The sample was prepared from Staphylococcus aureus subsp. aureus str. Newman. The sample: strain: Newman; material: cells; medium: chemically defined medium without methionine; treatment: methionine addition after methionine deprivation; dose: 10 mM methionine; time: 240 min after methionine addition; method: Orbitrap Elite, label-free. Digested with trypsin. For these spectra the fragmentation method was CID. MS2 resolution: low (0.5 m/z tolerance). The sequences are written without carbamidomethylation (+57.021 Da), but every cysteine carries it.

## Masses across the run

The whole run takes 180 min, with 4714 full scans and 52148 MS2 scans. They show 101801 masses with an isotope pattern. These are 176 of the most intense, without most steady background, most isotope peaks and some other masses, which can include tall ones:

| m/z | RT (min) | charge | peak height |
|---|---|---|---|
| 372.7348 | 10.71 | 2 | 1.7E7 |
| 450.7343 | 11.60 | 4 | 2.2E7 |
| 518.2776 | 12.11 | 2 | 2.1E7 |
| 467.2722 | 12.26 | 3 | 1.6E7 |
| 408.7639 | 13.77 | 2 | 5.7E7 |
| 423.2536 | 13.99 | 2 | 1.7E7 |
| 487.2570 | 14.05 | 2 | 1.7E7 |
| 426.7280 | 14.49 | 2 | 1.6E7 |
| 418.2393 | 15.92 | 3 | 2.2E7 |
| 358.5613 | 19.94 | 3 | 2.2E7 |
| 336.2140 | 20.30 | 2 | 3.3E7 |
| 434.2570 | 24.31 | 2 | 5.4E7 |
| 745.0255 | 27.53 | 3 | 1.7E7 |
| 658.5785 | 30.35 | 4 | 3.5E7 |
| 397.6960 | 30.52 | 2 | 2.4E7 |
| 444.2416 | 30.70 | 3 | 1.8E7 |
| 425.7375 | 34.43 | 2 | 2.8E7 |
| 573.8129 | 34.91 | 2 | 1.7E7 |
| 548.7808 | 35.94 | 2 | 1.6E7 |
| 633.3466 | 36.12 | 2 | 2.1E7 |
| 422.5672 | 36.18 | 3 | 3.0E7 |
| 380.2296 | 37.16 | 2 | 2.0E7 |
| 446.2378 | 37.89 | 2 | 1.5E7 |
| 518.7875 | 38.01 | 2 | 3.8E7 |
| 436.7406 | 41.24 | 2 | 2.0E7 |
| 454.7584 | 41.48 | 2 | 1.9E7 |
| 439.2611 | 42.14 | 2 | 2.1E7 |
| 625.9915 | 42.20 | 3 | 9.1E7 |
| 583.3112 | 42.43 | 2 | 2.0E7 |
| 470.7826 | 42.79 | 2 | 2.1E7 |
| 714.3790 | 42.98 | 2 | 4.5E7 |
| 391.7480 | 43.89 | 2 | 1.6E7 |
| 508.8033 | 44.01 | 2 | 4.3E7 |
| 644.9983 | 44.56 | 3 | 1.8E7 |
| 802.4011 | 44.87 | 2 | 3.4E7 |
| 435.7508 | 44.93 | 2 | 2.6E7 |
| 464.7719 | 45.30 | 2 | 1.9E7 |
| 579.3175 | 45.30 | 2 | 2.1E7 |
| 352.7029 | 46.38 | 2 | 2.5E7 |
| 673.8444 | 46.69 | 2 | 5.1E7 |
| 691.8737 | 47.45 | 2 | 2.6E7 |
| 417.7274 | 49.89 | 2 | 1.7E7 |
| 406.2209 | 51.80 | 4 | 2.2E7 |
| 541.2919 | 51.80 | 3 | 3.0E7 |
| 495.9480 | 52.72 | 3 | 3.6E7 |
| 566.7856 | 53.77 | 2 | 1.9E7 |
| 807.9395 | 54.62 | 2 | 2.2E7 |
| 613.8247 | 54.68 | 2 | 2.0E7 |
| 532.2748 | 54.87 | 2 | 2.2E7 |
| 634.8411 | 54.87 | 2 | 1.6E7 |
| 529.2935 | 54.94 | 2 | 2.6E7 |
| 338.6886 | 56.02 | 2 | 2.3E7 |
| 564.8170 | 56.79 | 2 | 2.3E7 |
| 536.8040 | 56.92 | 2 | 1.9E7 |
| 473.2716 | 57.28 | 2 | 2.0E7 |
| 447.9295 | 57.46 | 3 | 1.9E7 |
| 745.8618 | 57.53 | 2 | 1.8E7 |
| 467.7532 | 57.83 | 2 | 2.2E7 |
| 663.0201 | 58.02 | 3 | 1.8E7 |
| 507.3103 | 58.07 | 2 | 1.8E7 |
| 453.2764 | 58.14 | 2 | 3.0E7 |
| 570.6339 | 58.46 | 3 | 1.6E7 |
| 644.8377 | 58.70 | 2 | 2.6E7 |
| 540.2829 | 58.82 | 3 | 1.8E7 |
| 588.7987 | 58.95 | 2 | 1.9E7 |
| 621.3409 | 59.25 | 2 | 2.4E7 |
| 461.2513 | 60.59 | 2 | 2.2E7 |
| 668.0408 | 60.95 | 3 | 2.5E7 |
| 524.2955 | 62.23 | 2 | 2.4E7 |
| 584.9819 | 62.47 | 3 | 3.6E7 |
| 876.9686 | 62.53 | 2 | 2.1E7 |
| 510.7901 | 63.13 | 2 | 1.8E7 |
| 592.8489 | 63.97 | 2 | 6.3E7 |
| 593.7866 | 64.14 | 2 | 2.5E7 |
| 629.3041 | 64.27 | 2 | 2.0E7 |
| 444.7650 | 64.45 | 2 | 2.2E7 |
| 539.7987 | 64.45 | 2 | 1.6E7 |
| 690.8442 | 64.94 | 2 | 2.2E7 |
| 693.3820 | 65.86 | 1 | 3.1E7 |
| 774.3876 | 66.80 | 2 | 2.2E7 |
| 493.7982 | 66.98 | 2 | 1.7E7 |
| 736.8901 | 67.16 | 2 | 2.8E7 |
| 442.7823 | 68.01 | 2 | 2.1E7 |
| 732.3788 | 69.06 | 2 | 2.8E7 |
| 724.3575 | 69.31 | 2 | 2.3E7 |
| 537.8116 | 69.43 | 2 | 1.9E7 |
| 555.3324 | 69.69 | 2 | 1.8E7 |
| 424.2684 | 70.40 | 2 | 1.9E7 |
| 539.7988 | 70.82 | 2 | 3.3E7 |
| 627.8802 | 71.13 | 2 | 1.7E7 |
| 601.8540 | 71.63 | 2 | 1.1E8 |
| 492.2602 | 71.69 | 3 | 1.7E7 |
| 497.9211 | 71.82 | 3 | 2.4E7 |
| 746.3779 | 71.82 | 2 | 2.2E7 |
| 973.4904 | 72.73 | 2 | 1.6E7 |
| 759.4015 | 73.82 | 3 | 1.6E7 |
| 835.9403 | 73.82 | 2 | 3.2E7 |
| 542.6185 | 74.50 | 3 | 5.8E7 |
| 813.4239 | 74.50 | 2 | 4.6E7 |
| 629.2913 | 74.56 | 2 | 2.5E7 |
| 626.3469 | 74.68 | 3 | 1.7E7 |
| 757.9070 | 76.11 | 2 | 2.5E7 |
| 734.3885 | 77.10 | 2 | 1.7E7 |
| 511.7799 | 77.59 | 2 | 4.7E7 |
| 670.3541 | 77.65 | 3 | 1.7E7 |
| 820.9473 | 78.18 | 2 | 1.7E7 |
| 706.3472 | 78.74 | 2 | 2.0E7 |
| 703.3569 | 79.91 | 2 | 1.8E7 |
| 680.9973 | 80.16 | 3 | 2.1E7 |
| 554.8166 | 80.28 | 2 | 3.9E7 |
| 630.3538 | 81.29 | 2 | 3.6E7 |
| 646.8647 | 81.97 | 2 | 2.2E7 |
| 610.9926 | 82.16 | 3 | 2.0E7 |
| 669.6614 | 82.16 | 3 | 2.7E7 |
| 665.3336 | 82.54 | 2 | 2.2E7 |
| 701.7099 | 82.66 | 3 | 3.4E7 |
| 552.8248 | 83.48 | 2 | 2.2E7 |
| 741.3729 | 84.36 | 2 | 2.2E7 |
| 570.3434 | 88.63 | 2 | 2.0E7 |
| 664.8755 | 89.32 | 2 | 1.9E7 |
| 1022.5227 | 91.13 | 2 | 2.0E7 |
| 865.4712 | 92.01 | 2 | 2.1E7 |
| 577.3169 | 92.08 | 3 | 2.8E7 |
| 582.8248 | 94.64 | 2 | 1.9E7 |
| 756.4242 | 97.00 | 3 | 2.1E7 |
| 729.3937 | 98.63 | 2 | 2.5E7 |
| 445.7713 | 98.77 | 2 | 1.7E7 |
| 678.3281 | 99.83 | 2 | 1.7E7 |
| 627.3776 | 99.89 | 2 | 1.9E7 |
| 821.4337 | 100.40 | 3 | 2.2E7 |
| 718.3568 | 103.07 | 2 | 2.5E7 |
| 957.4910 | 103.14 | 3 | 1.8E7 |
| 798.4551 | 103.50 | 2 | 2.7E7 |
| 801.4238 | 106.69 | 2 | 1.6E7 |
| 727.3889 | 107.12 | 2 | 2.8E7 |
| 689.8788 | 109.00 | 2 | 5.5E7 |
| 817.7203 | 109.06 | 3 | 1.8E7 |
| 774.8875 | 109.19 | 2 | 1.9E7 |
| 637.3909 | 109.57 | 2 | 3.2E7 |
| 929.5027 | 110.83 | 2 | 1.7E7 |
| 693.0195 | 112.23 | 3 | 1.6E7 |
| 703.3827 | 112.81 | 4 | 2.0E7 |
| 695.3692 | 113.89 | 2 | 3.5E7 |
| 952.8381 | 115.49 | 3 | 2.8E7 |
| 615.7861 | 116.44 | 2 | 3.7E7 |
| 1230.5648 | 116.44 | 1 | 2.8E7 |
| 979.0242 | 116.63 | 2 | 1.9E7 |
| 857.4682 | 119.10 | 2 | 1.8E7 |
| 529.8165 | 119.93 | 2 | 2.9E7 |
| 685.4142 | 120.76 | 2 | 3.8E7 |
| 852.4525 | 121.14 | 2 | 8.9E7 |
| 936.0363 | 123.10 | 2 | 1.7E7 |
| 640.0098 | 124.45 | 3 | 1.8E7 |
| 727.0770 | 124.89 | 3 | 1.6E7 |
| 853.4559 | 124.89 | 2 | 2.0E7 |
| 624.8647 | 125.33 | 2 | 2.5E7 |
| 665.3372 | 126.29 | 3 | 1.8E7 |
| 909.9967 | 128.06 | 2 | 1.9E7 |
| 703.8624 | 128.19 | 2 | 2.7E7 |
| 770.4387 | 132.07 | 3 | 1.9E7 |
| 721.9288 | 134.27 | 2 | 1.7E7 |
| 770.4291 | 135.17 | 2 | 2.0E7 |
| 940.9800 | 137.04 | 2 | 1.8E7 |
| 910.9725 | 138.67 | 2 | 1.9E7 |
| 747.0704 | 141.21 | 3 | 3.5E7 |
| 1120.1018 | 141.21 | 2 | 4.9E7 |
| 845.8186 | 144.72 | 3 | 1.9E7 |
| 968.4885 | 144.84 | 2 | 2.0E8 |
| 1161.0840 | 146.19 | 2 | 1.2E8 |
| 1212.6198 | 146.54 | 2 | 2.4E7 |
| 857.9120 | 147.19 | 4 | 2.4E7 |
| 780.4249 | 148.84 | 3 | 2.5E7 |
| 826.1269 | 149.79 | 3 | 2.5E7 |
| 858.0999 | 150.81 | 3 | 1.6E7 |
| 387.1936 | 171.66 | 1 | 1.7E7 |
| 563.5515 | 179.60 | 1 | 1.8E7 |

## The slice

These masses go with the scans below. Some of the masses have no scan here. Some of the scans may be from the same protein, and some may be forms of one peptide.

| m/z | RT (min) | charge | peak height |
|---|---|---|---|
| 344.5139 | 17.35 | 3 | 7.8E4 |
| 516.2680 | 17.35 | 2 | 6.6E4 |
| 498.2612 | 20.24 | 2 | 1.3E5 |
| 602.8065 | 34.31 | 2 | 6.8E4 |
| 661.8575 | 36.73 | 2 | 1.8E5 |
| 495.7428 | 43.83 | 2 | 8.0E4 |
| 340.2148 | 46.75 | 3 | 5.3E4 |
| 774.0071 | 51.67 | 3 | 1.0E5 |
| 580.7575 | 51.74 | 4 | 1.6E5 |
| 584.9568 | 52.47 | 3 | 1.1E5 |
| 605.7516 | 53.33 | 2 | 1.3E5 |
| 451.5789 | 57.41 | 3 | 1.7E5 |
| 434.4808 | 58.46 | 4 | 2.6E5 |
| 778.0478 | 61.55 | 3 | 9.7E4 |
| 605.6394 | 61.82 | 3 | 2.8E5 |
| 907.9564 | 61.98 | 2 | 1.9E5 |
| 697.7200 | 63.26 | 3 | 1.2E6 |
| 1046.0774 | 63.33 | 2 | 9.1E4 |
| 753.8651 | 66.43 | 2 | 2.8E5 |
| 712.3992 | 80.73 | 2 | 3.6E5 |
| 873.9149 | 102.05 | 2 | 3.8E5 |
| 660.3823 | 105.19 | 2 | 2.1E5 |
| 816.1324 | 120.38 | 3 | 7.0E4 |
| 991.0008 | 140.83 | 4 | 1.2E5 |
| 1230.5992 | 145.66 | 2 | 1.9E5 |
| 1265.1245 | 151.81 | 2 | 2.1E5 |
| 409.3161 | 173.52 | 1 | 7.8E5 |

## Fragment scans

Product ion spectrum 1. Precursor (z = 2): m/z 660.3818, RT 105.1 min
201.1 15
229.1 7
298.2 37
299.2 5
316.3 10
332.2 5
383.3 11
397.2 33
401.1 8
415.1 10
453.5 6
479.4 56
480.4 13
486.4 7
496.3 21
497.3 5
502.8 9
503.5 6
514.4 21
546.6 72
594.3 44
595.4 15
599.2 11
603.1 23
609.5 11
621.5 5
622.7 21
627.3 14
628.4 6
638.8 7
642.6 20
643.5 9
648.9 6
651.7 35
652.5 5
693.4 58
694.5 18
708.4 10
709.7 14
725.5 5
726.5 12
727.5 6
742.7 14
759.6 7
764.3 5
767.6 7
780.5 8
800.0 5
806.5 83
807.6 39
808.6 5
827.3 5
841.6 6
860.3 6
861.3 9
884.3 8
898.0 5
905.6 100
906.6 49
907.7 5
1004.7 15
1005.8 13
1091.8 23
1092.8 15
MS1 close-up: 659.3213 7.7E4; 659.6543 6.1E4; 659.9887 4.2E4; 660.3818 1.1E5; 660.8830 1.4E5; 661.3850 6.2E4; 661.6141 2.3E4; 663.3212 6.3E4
Labelled peaks: 332.2: y3, 479.4: y4, 594.3: y5, 693.4: y6, 806.5: y7, 905.6: y8, 453.5: y8++, 1004.7: y9, 502.8: y9++, 1091.8: y10, 546.6: y10++, 603.1: y11++, 229.1: b2, 316.3: b3, 415.1: b4, 514.4: b5, 726.5: b7, 841.6: b8, 298.2: b3-H2O, 397.2: b4-H2O, 496.3: b5-H2O, 609.5: b6-H2O, 201.1: a2, 486.4: a5, 651.7: precursor-H2O++, 480.4: y4 isotope, 595.4: y5 isotope, 694.5: y6 isotope, 727.5: b7 isotope, 807.6: y7 isotope, 906.6: y8 isotope, 1092.8: y10 isotope
Putative peptide: DLSVVLVDFGKK [99%]
Protein: Carbamoyl phosphate synthase small chain (carA, P63729)

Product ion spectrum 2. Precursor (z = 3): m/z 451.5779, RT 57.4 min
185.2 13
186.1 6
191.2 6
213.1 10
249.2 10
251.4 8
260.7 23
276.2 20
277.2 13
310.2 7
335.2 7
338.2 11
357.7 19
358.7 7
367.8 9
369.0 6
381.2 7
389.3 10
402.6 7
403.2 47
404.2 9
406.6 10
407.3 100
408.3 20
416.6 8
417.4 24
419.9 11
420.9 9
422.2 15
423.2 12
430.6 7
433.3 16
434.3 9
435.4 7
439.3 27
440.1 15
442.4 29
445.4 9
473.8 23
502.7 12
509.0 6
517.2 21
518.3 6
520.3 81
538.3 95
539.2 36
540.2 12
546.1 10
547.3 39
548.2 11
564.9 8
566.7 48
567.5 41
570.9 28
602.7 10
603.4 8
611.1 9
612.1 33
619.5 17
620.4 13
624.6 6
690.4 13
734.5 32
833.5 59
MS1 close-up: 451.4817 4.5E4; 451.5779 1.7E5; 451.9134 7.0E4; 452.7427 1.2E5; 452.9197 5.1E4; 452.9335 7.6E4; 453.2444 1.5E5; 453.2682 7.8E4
Labelled peaks: 276.2: y2, 407.3: y3, 520.3: y4, 260.7: y4++, 570.9: y9++, 381.2: y9+++, 213.1: b2, 833.5: b7, 417.4: b7++, 473.8: b8++, 389.3: y3-H2O, 439.3: b4-NH3, 185.2: a2, 367.8: y6++ or b6++, 619.5: y5 or b5, 734.5: y6 or b6, 408.3: y3 isotope
Putative peptide: LVKDYDVIMTR [99%]
Protein: Thymidylate kinase (tmk, P65248)

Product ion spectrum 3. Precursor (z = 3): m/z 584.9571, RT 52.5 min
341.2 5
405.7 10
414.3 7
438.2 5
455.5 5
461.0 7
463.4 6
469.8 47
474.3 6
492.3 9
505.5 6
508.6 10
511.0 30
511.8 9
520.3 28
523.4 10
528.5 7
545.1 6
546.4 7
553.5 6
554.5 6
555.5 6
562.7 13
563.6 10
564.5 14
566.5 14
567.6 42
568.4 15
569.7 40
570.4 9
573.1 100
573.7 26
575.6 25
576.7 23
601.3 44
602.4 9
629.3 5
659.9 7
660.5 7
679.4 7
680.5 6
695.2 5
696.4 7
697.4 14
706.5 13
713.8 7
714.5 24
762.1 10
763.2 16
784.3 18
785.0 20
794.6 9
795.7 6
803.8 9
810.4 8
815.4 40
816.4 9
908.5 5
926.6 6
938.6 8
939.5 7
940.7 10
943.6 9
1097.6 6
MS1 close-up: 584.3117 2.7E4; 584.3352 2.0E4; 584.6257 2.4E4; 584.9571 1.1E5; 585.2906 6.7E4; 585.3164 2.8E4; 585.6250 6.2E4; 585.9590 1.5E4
Labelled peaks: 438.2: y3, 601.3: y4, 714.5: y5, 815.4: y6, 943.6: y7, 706.5: y11++, 679.4: b6, 810.4: b7, 405.7: b7++, 938.6: b8, 469.8: b8++, 520.3: b9++, 696.4: y5-H2O, 697.4: y5-NH3 or y11-H2O++, 803.8: b13++ or y13++, 602.4: y4 isotope, 816.4: y6 isotope
Putative peptide: FGHHISMQTLYQYK [99%]
Protein: Putative long chain fatty acid-CoA ligase VraA (NWMN_0123, A0A0H3K687)

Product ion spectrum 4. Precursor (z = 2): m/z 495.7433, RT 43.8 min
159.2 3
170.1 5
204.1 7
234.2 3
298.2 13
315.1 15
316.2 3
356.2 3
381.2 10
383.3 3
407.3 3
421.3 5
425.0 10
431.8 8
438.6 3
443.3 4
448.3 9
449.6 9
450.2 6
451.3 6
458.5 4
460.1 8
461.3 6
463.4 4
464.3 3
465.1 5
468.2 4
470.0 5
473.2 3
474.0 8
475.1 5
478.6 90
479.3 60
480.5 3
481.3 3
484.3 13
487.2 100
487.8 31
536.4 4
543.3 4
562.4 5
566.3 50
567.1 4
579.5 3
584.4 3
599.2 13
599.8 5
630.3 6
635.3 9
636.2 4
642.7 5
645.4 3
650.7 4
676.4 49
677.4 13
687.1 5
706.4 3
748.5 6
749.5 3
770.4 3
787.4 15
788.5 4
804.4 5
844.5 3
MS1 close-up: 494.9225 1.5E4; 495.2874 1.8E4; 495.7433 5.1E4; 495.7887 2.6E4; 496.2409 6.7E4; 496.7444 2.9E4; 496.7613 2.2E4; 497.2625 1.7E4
Labelled peaks: 204.1: y2, 448.3: y4, 562.4: y5, 676.4: y6, 804.4: y7, 315.1: b2, 543.3: b4, 844.5: b7, 298.2: b2-NH3, 770.4: b6-NH3, 787.4: b6 or y7-NH3, 487.2: precursor-H2O++, 677.4: y6 isotope
Putative peptide: WQNNPFGK [99%]
Protein: Putative long chain fatty acid-CoA ligase VraA (NWMN_0123, A0A0H3K687)

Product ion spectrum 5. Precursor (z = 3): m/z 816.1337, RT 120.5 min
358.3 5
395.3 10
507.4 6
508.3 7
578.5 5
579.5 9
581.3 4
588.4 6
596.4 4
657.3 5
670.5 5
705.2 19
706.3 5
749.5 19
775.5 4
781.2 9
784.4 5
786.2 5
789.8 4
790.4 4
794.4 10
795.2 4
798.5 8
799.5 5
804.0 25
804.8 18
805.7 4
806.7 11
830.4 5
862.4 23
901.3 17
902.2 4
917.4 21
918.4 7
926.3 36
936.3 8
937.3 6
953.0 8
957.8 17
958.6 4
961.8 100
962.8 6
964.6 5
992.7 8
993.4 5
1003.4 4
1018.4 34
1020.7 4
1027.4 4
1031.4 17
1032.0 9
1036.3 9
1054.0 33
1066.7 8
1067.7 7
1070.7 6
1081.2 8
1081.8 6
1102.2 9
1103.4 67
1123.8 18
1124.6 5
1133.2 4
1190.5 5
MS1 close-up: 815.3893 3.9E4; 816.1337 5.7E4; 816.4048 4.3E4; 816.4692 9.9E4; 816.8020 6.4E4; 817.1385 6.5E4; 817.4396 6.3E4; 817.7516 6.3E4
Labelled peaks: 358.3: y3, 657.3: y6, 794.4: y7, 1070.7: y9, 705.2: y12++, 862.4: y15++, 926.3: y16++, 961.8: y17++, 1018.4: y18++, 1054.0: y19++, 1103.4: y20++, 596.4: b6, 507.4: b5-H2O, 508.3: b5-NH3, 579.5: b6-NH3, 1020.7: b10-H2O, 936.3: b17-H2O++, 1036.3: b19-H2O++, 795.2: y7 isotope
Putative peptide: QIVALAQVNTPQIIYHVLSPNK [99%]
Protein: Putative long chain fatty acid-CoA ligase VraA (NWMN_0123, A0A0H3K687)

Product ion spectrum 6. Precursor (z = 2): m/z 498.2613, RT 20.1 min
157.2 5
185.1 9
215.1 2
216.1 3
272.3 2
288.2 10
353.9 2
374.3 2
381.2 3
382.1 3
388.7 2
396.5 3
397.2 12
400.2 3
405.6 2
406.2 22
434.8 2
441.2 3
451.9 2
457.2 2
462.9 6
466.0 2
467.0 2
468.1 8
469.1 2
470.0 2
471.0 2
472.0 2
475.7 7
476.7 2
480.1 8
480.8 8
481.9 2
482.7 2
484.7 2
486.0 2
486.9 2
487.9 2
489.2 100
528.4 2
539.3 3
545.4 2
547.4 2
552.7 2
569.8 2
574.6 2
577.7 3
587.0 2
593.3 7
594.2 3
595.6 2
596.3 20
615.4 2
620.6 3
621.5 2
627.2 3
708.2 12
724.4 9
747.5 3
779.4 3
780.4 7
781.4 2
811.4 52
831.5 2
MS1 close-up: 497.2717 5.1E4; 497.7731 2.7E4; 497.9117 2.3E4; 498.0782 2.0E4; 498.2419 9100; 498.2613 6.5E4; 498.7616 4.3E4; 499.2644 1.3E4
Labelled peaks: 381.2: y3, 468.1: y4, 539.3: y5, 596.3: y6, 724.4: y7, 811.4: y8, 406.2: y8++, 185.1: b2, 400.2: b4, 457.2: b5, 615.4: b7, 397.2: y8-H2O++, 157.2: a2, 489.2: precursor-H2O++, 469.1: y4 isotope
Putative peptide: ALSQGASSFK [99%]
Protein: Carbamoyl phosphate synthase small chain (carA, P63729)

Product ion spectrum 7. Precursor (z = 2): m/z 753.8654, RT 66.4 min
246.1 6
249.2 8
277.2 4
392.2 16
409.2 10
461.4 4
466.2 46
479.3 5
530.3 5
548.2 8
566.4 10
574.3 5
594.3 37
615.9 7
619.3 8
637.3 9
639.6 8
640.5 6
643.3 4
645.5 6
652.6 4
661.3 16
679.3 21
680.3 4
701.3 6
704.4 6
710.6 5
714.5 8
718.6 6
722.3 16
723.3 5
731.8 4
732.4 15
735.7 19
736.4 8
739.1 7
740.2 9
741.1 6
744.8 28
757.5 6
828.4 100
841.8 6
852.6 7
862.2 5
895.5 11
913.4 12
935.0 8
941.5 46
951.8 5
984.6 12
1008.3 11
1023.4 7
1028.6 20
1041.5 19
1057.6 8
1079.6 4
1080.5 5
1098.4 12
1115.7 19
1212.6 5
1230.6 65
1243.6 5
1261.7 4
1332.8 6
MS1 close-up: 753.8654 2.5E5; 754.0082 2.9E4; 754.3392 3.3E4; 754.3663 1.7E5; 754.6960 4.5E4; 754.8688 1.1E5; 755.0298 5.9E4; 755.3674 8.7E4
Labelled peaks: 246.1: y2, 409.2: y3, 466.2: y4, 594.3: y5, 757.5: y6, 828.4: y7, 941.5: y8, 1028.6: y9, 1115.7: y10, 1230.6: y11, 615.9: y11++, 277.2: b2, 392.2: b3, 479.3: b4, 566.4: b5, 679.3: b6, 913.4: b8, 1041.5: b9, 1098.4: b10, 1261.7: b11, 1332.8: b12, 1212.6: y11-H2O, 548.2: b5-H2O, 661.3: b6-H2O, 732.4: b7-H2O, 895.5: b8-H2O, 1023.4: b9-H2O, 1080.5: b10-H2O, 1243.6: b11-H2O, 249.2: a2, 744.8: precursor-H2O++, 680.3: b6 isotope
Putative peptide: YIDSSLAYQGYAR [99%]
Protein: Thymidylate kinase (tmk, P65248)

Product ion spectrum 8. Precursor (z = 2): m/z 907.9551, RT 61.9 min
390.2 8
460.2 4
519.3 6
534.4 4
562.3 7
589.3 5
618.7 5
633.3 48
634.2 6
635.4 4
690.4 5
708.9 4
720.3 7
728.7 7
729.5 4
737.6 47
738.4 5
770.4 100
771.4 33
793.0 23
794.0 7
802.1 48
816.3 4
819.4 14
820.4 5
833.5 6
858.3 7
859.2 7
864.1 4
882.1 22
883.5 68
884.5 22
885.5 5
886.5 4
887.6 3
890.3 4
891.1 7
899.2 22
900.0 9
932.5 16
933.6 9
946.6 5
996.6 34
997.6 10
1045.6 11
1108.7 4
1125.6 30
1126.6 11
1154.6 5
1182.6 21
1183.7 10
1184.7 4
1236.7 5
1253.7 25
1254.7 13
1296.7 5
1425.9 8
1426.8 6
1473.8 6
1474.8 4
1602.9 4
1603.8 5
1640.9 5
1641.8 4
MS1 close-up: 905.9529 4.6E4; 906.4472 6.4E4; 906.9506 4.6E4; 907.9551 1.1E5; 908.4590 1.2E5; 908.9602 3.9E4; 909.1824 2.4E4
Labelled peaks: 390.2: y3, 519.3: y4, 633.3: y5, 770.4: y6, 883.5: y7, 996.6: y8, 1125.6: y9, 1253.7: y10, 708.9: y11++, 1473.8: y12, 737.6: y12++, 1602.9: y13, 802.1: y13++, 562.3: b5, 690.4: b6, 819.4: b7, 932.5: b8, 1045.6: b9, 1182.6: b10, 1296.7: b11, 1425.9: b12, 1640.9: b14, 1236.7: y10-NH3, 793.0: y13-H2O++, 534.4: a5, 899.2: precursor-H2O++, 634.2: y5 isotope, 771.4: y6 isotope, 820.4: b7 isotope, 884.5: y7 isotope, 933.6: b8 isotope, 997.6: y8 isotope, 1126.6: y9 isotope, 1183.7: b10 isotope, 1254.7: y10 isotope, 1426.8: b12 isotope, 1474.8: y12 isotope, 1603.8: y13 isotope, 1641.8: b14 isotope
Putative peptide: VIEGYQEIIHNESQR [99%]
Protein: Thymidylate kinase (tmk, P65248)

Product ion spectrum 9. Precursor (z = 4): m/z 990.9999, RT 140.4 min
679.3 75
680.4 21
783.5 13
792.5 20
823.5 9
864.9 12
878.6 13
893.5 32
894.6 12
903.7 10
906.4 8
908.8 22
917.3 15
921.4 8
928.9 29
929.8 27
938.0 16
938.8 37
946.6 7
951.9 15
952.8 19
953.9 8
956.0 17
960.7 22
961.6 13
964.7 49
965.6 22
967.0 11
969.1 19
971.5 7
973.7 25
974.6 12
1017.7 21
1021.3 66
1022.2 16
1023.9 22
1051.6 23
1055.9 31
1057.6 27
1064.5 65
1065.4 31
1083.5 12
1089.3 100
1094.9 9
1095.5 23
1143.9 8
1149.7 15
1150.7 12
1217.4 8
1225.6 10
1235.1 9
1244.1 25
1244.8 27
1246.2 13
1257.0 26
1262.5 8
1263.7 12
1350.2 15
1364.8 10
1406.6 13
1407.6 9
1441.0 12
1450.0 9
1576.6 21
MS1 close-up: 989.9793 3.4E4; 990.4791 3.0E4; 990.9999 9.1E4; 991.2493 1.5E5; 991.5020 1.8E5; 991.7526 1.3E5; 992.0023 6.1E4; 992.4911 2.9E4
Labelled peaks: 679.3: y5, 792.5: y6, 893.5: y7, 1263.7: y11, 1017.7: y18++, 783.5: b14++, 864.9: b15++, 928.9: b16++, 1021.3: b18++, 1064.5: b19++, 1244.1: b22++, 1450.0: b26++, 1225.6: b33+++, 946.6: y8-H2O, 964.7: b17++ or y8, 680.4: y5 isotope, 894.6: y7 isotope
Putative peptide: YLISSHTHPTADEIYQALSPDFPNISVATIYNNLR [99%]
Protein: Peroxide-responsive repressor PerR (perR, Q9RQL3)

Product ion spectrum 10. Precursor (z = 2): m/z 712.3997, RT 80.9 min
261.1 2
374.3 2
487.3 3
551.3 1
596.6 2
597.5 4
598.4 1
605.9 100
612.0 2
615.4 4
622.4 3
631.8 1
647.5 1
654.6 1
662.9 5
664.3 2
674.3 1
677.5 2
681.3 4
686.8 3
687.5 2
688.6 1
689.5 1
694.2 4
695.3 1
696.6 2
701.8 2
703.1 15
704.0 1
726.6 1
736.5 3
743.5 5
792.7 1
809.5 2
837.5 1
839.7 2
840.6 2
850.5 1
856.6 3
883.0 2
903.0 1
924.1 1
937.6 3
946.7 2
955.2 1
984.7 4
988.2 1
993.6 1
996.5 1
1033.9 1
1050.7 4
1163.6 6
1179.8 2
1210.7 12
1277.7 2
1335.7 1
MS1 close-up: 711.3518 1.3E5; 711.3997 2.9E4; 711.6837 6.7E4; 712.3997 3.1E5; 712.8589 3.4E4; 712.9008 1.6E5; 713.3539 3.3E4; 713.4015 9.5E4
Labelled peaks: 261.1: y2, 374.3: y3, 487.3: y4, 615.4: y5, 743.5: y6, 856.6: y7, 984.7: y8, 1210.7: y10, 605.9: y10++, 662.9: y11++, 681.3: b6, 809.5: b7, 937.6: b8, 1050.7: b9, 1163.6: b10, 597.5: y5-H2O, 703.1: precursor-H2O++
Putative peptide: VNPEQLQQLINK [99%]
Protein: Putative long chain fatty acid-CoA ligase VraA (NWMN_0123, A0A0H3K687)

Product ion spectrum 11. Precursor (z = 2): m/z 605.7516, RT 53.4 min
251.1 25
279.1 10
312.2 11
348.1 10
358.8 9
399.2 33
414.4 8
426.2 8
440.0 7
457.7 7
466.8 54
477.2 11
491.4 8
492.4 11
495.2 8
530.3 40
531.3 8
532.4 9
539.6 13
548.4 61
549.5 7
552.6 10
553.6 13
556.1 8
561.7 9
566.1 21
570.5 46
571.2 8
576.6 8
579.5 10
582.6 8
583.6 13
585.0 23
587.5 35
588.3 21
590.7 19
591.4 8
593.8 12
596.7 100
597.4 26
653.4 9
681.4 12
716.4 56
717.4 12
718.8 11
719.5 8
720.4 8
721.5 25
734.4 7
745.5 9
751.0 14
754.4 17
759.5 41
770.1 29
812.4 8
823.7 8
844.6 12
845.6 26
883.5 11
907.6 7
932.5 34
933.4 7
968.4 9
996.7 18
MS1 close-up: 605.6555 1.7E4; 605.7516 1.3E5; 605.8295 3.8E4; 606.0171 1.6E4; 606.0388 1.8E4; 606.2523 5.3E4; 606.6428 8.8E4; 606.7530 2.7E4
Labelled peaks: 312.2: y2, 399.2: y3, 530.3: y4, 716.4: y5, 358.8: y5++, 932.5: y7, 466.8: y7++, 548.4: y8++, 279.1: b2, 495.2: b4, 681.4: b5, 812.4: b6, 414.4: y6-H2O++, 348.1: b3-H2O, 477.2: b4-H2O, 251.1: a2, 653.4: a5, 596.7: precursor-H2O++, 531.3: y4 isotope, 717.4: y5 isotope, 933.4: y7 isotope
Putative peptide: DYSEWMSHR [99%]
Protein: Putative long chain fatty acid-CoA ligase VraA (NWMN_0123, A0A0H3K687)

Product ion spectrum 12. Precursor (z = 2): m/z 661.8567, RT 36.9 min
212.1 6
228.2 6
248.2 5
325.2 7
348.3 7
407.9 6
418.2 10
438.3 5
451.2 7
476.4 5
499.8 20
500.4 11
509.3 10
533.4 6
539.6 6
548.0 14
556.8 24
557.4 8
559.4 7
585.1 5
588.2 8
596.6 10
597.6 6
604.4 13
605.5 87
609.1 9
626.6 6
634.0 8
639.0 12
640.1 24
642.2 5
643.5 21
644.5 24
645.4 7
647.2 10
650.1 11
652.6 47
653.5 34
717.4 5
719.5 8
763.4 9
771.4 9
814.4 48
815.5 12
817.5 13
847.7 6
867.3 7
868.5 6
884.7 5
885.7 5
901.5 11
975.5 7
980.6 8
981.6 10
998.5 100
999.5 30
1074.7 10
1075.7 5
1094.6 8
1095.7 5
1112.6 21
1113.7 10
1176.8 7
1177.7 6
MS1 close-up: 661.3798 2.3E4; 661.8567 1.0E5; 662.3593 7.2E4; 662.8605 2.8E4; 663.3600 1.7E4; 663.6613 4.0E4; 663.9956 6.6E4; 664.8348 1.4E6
Labelled peaks: 348.3: y3, 604.4: y5, 717.4: y6, 814.4: y7, 407.9: y7++, 901.5: y8, 451.2: y8++, 998.5: y9, 499.8: y9++, 1112.6: y10, 556.8: y10++, 605.5: y11++, 325.2: b3, 509.3: b5, 719.5: b7, 975.5: b9, 980.6: y9-H2O, 1094.6: y10-H2O, 548.0: y10-H2O++, 652.6: precursor-H2O++, 815.5: y7 isotope, 999.5: y9 isotope, 1095.7: y10-H2O isotope, 1113.7: y10 isotope
Putative peptide: LPNPSPIQQSNK [99%]
Protein: Putative long chain fatty acid-CoA ligase VraA (NWMN_0123, A0A0H3K687)

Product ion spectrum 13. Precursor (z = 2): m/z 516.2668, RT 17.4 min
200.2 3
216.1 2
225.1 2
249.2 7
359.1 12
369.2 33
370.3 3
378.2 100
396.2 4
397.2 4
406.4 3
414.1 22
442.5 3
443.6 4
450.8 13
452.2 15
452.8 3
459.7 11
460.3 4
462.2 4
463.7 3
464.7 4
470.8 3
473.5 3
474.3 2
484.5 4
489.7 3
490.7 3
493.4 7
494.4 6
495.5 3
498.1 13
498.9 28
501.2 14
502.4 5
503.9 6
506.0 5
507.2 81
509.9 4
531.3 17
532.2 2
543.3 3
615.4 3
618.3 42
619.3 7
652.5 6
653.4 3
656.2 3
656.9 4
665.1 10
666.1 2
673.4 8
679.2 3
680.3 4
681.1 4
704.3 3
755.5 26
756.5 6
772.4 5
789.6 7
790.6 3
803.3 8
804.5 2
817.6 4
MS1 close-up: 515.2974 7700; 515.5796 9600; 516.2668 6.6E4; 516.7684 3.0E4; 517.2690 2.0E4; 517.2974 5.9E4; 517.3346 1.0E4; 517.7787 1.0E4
Labelled peaks: 359.1: y3, 531.3: y5, 618.3: y6, 755.5: y7, 378.2: y7++, 459.7: y8++, 414.1: b3, 501.2: b4, 673.4: b6, 369.2: y7-H2O++, 450.8: y8-H2O++, 396.2: b3-H2O, 249.2: a2, 507.2: precursor-H2O++, 532.2: y5 isotope, 619.3: y6 isotope, 756.5: y7 isotope
Putative peptide: LYHSGDLAR [99%]
Protein: Putative long chain fatty acid-CoA ligase VraA (NWMN_0123, A0A0H3K687)

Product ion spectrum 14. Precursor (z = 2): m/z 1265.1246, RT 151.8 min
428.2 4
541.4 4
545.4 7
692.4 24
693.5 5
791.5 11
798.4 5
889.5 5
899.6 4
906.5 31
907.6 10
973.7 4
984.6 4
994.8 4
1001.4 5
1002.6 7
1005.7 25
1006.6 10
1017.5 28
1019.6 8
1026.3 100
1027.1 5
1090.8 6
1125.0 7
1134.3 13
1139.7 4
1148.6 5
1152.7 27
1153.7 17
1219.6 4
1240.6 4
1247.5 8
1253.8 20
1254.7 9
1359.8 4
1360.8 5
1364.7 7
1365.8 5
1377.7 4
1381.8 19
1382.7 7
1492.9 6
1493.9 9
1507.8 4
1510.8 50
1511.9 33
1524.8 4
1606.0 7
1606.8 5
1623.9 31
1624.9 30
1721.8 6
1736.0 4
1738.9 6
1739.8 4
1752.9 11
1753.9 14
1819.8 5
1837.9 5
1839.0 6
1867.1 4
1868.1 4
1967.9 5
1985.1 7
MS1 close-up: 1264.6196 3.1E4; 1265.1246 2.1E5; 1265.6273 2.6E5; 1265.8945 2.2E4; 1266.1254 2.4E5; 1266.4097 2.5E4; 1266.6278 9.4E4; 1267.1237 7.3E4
Labelled peaks: 545.4: y5, 692.4: y6, 791.5: y7, 906.5: y8, 1005.7: y9, 1152.7: y10, 1253.8: y11, 1381.8: y12, 1510.8: y13, 1623.9: y14, 1752.9: y15, 1867.1: y16, 1026.3: y18++, 1134.3: y20++, 1019.6: b9, 1148.6: b10, 1377.7: b12, 1524.8: b13, 1738.9: b15, 1837.9: b16, 1985.1: b17, 1364.7: y12-NH3, 1492.9: y13-H2O, 1736.0: y15-NH3, 1001.4: b9-H2O, 1002.6: b9-NH3, 1359.8: b12-H2O, 1360.8: b12-NH3, 1507.8: b13-NH3, 1721.8: b15-NH3, 1819.8: b16-H2O, 1967.9: b17-NH3, 693.5: y6 isotope, 907.6: y8 isotope, 1006.6: y9 isotope, 1153.7: y10 isotope, 1254.7: y11 isotope, 1365.8: y12-NH3 isotope, 1382.7: y12 isotope, 1511.9: y13 isotope, 1624.9: y14 isotope, 1739.8: b15 isotope, 1753.9: y15 isotope, 1839.0: b16 isotope, 1868.1: y16 isotope
Putative peptide: VYSEPSNEIEQTFVDVFGEVLK [99%]
Protein: Putative long chain fatty acid-CoA ligase VraA (NWMN_0123, A0A0H3K687)

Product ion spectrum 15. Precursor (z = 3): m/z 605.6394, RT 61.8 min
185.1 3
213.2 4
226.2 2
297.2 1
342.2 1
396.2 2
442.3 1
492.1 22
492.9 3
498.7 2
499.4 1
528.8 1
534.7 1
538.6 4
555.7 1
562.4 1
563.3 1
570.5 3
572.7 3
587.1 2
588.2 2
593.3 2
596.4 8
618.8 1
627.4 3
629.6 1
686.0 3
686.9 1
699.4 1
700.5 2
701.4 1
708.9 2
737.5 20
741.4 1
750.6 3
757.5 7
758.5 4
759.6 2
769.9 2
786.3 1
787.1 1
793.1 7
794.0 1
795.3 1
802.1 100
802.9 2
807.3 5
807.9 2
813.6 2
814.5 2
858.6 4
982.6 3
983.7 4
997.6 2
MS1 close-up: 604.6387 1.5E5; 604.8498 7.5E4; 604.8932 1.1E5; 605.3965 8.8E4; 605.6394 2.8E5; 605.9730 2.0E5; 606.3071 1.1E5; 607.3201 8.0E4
Same neutral mass as scan 8, at another charge and at about the same time. Shared peaks include scan 8's y11++, y12++ and y13++.
Labelled peaks: 627.4: y10++, 708.9: y11++, 737.5: y12++, 492.1: y12+++, 802.1: y13++, 858.6: y14++, 572.7: y14+++, 213.2: b2, 185.1: a2
Putative peptide: VIEGYQEIIHNESQR [99%]
Protein: Thymidylate kinase (tmk, P65248)

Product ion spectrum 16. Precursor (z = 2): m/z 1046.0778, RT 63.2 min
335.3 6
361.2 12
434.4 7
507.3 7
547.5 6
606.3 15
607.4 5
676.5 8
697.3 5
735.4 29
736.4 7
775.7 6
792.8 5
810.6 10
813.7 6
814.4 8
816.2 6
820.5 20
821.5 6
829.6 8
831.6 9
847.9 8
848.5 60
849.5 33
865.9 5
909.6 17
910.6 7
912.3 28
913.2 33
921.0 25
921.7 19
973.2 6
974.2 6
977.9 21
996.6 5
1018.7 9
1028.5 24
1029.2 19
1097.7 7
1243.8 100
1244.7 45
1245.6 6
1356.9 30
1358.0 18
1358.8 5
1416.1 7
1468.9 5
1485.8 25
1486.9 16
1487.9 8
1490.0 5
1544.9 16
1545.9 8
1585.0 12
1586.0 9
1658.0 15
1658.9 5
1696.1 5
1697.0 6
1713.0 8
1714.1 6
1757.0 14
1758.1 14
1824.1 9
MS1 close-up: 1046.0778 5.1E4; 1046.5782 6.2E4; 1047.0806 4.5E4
Labelled peaks: 335.3: y3, 434.4: y4, 547.5: y5, 676.5: y6, 775.7: y7, 1018.7: y9, 1243.8: y11, 1356.9: y12, 1485.8: y13, 1585.0: y14, 1713.0: y15, 921.0: y16++, 977.9: y17++, 507.3: b4, 606.3: b5, 735.4: b6, 848.5: b7, 1544.9: b13, 1658.0: b14, 829.6: b14++, 1757.0: b15, 973.2: b17++, 1468.9: y13-NH3, 1696.1: y15-NH3, 1824.1: y16-NH3, 361.2: b3-H2O, 831.6: b7-NH3, 820.5: a7, 607.4: b5 isotope, 736.4: b6 isotope, 849.5: b7 isotope, 1244.7: y11 isotope, 1358.0: y12 isotope, 1486.9: y13 isotope, 1545.9: b13 isotope, 1586.0: y14 isotope, 1658.9: b14 isotope, 1697.0: y15-NH3 isotope, 1714.1: y15 isotope, 1758.1: b15 isotope
Putative peptide: HLQQVELPKNEVEIVSTK [99%]
Protein: Carbamoyl phosphate synthase small chain (carA, P63729)

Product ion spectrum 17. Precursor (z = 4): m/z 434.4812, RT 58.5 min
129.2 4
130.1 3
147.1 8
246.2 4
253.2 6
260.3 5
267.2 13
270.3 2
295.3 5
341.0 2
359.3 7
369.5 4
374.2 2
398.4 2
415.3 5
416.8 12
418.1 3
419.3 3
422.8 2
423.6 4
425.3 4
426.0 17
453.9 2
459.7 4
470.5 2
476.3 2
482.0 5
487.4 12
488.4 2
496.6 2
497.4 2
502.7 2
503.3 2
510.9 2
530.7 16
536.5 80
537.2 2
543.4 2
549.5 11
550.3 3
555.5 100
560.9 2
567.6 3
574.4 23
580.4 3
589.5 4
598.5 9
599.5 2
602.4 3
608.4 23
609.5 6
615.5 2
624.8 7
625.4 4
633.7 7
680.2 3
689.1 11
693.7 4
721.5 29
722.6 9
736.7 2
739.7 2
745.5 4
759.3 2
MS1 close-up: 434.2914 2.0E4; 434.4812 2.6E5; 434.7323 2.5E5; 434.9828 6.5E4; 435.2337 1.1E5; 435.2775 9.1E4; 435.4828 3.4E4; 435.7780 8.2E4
Labelled peaks: 147.1: y1, 246.2: y2, 359.3: y3, 487.4: y4, 602.4: y5, 536.5: y13+++, 555.5: y14+++, 510.9: b9++, 624.8: b11++, 689.1: b12++, 745.5: b13++, 721.5: y12-H2O++, 549.5: y14-H2O+++, 530.7: b14+++ or y13-H2O+++, 488.4: y4 isotope
Putative peptide: AGFTDRKEDIDQLVK [99%]
Protein: Carbamoyl phosphate synthase small chain (carA, P63729)

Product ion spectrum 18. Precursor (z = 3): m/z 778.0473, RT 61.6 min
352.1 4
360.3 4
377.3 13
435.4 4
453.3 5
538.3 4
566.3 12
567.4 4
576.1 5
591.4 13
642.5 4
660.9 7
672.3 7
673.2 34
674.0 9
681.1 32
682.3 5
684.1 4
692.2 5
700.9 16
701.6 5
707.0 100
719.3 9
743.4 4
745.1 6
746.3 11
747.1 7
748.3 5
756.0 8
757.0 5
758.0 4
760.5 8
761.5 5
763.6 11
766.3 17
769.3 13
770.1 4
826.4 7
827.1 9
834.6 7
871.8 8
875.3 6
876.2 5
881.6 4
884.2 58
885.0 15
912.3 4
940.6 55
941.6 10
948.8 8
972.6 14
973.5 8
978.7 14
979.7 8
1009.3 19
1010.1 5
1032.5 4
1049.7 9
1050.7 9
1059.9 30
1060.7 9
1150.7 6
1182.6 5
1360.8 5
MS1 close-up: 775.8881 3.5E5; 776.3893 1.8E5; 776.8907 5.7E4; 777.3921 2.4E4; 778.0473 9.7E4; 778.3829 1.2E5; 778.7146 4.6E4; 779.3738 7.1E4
Labelled peaks: 377.3: y3, 591.4: y5, 719.3: y6, 834.6: y7, 948.8: y8, 1049.7: y9, 1150.7: y10, 576.1: y10++, 1360.8: y12, 681.1: y12++, 746.3: y13++, 826.4: y14++, 884.2: y15++, 940.6: y16++, 1009.3: y17++, 673.2: y17+++, 1059.9: y18++, 707.0: y18+++, 453.3: b4, 566.3: b5, 972.6: b8, 1182.6: b10, 642.5: b11++, 871.8: b15++, 978.7: b17++, 701.6: y6-H2O, 435.4: b4-H2O, 567.4: b5 isotope, 973.5: b8 isotope
Putative peptide: TITHIDCMPLTTNDKVDTTR [99%]
Protein: Putative long chain fatty acid-CoA ligase VraA (NWMN_0123, A0A0H3K687)

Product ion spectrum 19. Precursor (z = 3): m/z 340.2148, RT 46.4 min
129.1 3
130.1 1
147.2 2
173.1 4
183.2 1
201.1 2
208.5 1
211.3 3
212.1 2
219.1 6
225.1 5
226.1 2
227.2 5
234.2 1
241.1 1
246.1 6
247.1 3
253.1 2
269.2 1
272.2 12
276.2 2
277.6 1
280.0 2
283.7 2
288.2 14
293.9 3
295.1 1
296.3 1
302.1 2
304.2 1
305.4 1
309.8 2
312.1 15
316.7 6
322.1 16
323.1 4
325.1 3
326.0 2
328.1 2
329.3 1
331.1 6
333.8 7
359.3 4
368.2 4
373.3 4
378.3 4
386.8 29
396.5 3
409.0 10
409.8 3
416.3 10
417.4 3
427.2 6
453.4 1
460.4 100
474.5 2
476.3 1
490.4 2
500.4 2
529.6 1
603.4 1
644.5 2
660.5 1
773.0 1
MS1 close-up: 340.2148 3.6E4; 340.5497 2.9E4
Labelled peaks: 246.1: y2, 359.3: y3, 416.3: y4, 644.5: y6, 386.8: y7++, 460.4: y8++, 490.4: b4, 129.1: y1-H2O, 219.1: a2, 417.4: y4 isotope
Putative peptide: VFKDIGIVK [99%]
Protein: Peroxide-responsive repressor PerR (perR, Q9RQL3)

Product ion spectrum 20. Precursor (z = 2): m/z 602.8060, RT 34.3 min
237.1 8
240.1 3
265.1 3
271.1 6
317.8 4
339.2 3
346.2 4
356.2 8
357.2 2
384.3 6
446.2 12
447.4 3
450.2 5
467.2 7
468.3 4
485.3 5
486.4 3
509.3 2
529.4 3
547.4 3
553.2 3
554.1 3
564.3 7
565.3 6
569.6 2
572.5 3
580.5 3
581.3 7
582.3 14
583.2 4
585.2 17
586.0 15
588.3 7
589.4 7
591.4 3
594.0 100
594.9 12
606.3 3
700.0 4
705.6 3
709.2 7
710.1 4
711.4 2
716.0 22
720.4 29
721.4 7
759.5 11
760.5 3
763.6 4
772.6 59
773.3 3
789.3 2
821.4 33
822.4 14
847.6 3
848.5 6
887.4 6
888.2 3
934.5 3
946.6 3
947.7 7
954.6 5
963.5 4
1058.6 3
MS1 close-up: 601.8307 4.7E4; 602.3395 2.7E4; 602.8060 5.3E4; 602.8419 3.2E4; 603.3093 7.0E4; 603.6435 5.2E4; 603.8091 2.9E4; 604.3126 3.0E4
Labelled peaks: 346.2: y3, 509.3: y4, 606.3: y5, 720.4: y6, 821.4: y7, 934.5: y8, 271.1: b3, 384.3: b4, 485.3: b5, 581.3: b6-H2O, 582.3: b6-NH3, 356.2: a4, 594.0: precursor-H2O++, 583.2: b6-NH3 isotope, 721.4: y6 isotope, 822.4: y7 isotope
Putative peptide: VGNLTNPYNGR [99%]
Protein: Putative long chain fatty acid-CoA ligase VraA (NWMN_0123, A0A0H3K687)

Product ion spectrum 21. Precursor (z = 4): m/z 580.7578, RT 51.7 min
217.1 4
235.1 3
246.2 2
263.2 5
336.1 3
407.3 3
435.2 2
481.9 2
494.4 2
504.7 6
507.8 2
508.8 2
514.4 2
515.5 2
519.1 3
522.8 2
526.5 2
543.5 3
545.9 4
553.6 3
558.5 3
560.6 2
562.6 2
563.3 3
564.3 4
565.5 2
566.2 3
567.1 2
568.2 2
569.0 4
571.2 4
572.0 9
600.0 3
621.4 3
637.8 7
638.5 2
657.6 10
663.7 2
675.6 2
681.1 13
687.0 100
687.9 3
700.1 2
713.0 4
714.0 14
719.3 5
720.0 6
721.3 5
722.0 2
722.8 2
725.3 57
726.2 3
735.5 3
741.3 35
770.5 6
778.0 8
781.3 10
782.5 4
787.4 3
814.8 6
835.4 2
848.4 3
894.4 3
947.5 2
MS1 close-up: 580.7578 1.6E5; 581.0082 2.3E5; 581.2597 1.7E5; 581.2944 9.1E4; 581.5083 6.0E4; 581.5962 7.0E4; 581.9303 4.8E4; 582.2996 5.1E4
Labelled peaks: 621.4: y5, 781.3: y6, 894.4: y7, 687.0: y16+++, 263.2: b2, 657.6: b10++, 235.1: a2, 681.1: y16-NH3+++ or y16-H2O+++, 714.0: b11++ or y11-H2O++, 725.3: y17+++ or b17+++, 782.5: y6 isotope
Putative peptide: FDFNTHNHYHIICEQCGK [99%]
Protein: Peroxide-responsive repressor PerR (perR, Q9RQL3)

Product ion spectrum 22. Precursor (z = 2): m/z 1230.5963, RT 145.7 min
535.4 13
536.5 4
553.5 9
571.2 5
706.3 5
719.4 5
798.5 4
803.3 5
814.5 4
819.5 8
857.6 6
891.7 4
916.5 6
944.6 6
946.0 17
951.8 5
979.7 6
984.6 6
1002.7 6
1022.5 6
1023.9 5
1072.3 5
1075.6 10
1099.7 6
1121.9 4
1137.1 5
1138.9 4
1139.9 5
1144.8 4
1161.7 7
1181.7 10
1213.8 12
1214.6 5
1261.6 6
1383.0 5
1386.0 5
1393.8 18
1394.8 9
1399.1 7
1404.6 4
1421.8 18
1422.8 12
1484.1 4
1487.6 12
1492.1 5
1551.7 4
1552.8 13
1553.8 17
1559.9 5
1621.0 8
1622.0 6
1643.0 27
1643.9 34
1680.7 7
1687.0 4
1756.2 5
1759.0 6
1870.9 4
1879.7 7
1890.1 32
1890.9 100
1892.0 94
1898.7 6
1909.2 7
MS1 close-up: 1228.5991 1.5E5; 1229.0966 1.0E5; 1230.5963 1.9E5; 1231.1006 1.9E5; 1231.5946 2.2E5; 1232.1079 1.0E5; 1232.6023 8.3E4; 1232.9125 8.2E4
Labelled peaks: 814.5: y6, 1551.7: y12, 1890.1: y15, 571.2: b6, 535.4: y4-NH3, 553.5: b6-H2O, 891.7: b9-H2O, 1022.5: b10-H2O, 1890.9: b17-H2O, 536.5: y4-NH3 isotope, 1892.0: b17-H2O isotope
Putative peptide: VTVASIPLQMCSVMEDFYIEK [30%]
Protein: Putative long chain fatty acid-CoA ligase VraA (NWMN_0123, A0A0H3K687), if the peptide is right

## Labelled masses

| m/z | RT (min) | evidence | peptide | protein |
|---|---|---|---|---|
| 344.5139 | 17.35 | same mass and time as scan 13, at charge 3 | LYHSGDLAR | Putative long chain fatty acid-CoA ligase VraA (A0A0H3K687) |
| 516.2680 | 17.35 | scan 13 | LYHSGDLAR | Putative long chain fatty acid-CoA ligase VraA (A0A0H3K687) |
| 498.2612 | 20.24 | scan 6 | ALSQGASSFK | carA |
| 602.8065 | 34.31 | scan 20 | VGNLTNPYNGR | Putative long chain fatty acid-CoA ligase VraA (A0A0H3K687) |
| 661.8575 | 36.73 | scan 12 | LPNPSPIQQSNK | Putative long chain fatty acid-CoA ligase VraA (A0A0H3K687) |
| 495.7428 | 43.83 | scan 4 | WQNNPFGK | Putative long chain fatty acid-CoA ligase VraA (A0A0H3K687) |
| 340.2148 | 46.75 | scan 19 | VFKDIGIVK | perR |
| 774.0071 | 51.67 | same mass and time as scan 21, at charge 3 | FDFNTHNHYHIICEQCGK | perR |
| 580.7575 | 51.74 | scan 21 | FDFNTHNHYHIICEQCGK | perR |
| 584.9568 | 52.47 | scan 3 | FGHHISMQTLYQYK | Putative long chain fatty acid-CoA ligase VraA (A0A0H3K687) |
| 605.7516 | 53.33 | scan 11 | DYSEWMSHR | Putative long chain fatty acid-CoA ligase VraA (A0A0H3K687) |
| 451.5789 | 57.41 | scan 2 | LVKDYDVIMTR | tmk |
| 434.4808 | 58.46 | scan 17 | AGFTDRKEDIDQLVK | carA |
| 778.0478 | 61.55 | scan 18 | TITHIDCMPLTTNDKVDTTR | Putative long chain fatty acid-CoA ligase VraA (A0A0H3K687) |
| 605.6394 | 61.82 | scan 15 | VIEGYQEIIHNESQR | tmk |
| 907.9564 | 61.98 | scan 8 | VIEGYQEIIHNESQR | tmk |
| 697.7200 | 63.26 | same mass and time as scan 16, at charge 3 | HLQQVELPKNEVEIVSTK | carA |
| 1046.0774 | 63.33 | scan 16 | HLQQVELPKNEVEIVSTK | carA |
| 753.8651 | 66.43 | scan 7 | YIDSSLAYQGYAR | tmk |
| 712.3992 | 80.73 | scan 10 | VNPEQLQQLINK | Putative long chain fatty acid-CoA ligase VraA (A0A0H3K687) |
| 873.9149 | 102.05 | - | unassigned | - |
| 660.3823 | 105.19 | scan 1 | DLSVVLVDFGKK | carA |
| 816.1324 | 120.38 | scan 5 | QIVALAQVNTPQIIYHVLSPNK | Putative long chain fatty acid-CoA ligase VraA (A0A0H3K687) |
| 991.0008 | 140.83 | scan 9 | YLISSHTHPTADEIYQALSPDFPNISVATIYNNLR | perR |
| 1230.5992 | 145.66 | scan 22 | VTVASIPLQMCSVMEDFYIEK (only a guess) | Putative long chain fatty acid-CoA ligase VraA (A0A0H3K687), if the peptide is right |
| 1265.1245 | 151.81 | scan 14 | VYSEPSNEIEQTFVDVFGEVLK | Putative long chain fatty acid-CoA ligase VraA (A0A0H3K687) |
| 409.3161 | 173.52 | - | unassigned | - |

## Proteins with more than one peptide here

- Scans 1, 6, 16 and 17: 4 peptides of Carbamoyl phosphate synthase small chain (carA, P63729). These scans cover residues 130-162, 171-182 and 255-264 of its 366 residues.
- Scans 2, 7, 8 and 15: 3 peptides of Thymidylate kinase (tmk, P65248). These scans cover residues 26-36, 93-105 and 163-177 of its 205 residues.
- Scans 3, 4, 5, 10, 11, 12, 13, 14, 18 and 20: 10 peptides of Putative long chain fatty acid-CoA ligase VraA (NWMN_0123, A0A0H3K687). These scans cover residues 1152-1160, 1660-1671, 1795-1802, 1805-1813, 1898-1951, 1981-1994, 2227-2237 and 2281-2302 of its 2389 residues. Scan 22 may belong here too.
- Scans 9, 19 and 21: 3 peptides of Peroxide-responsive repressor PerR (perR, Q9RQL3). These scans cover residues 36-79 and 90-107 of its 148 residues.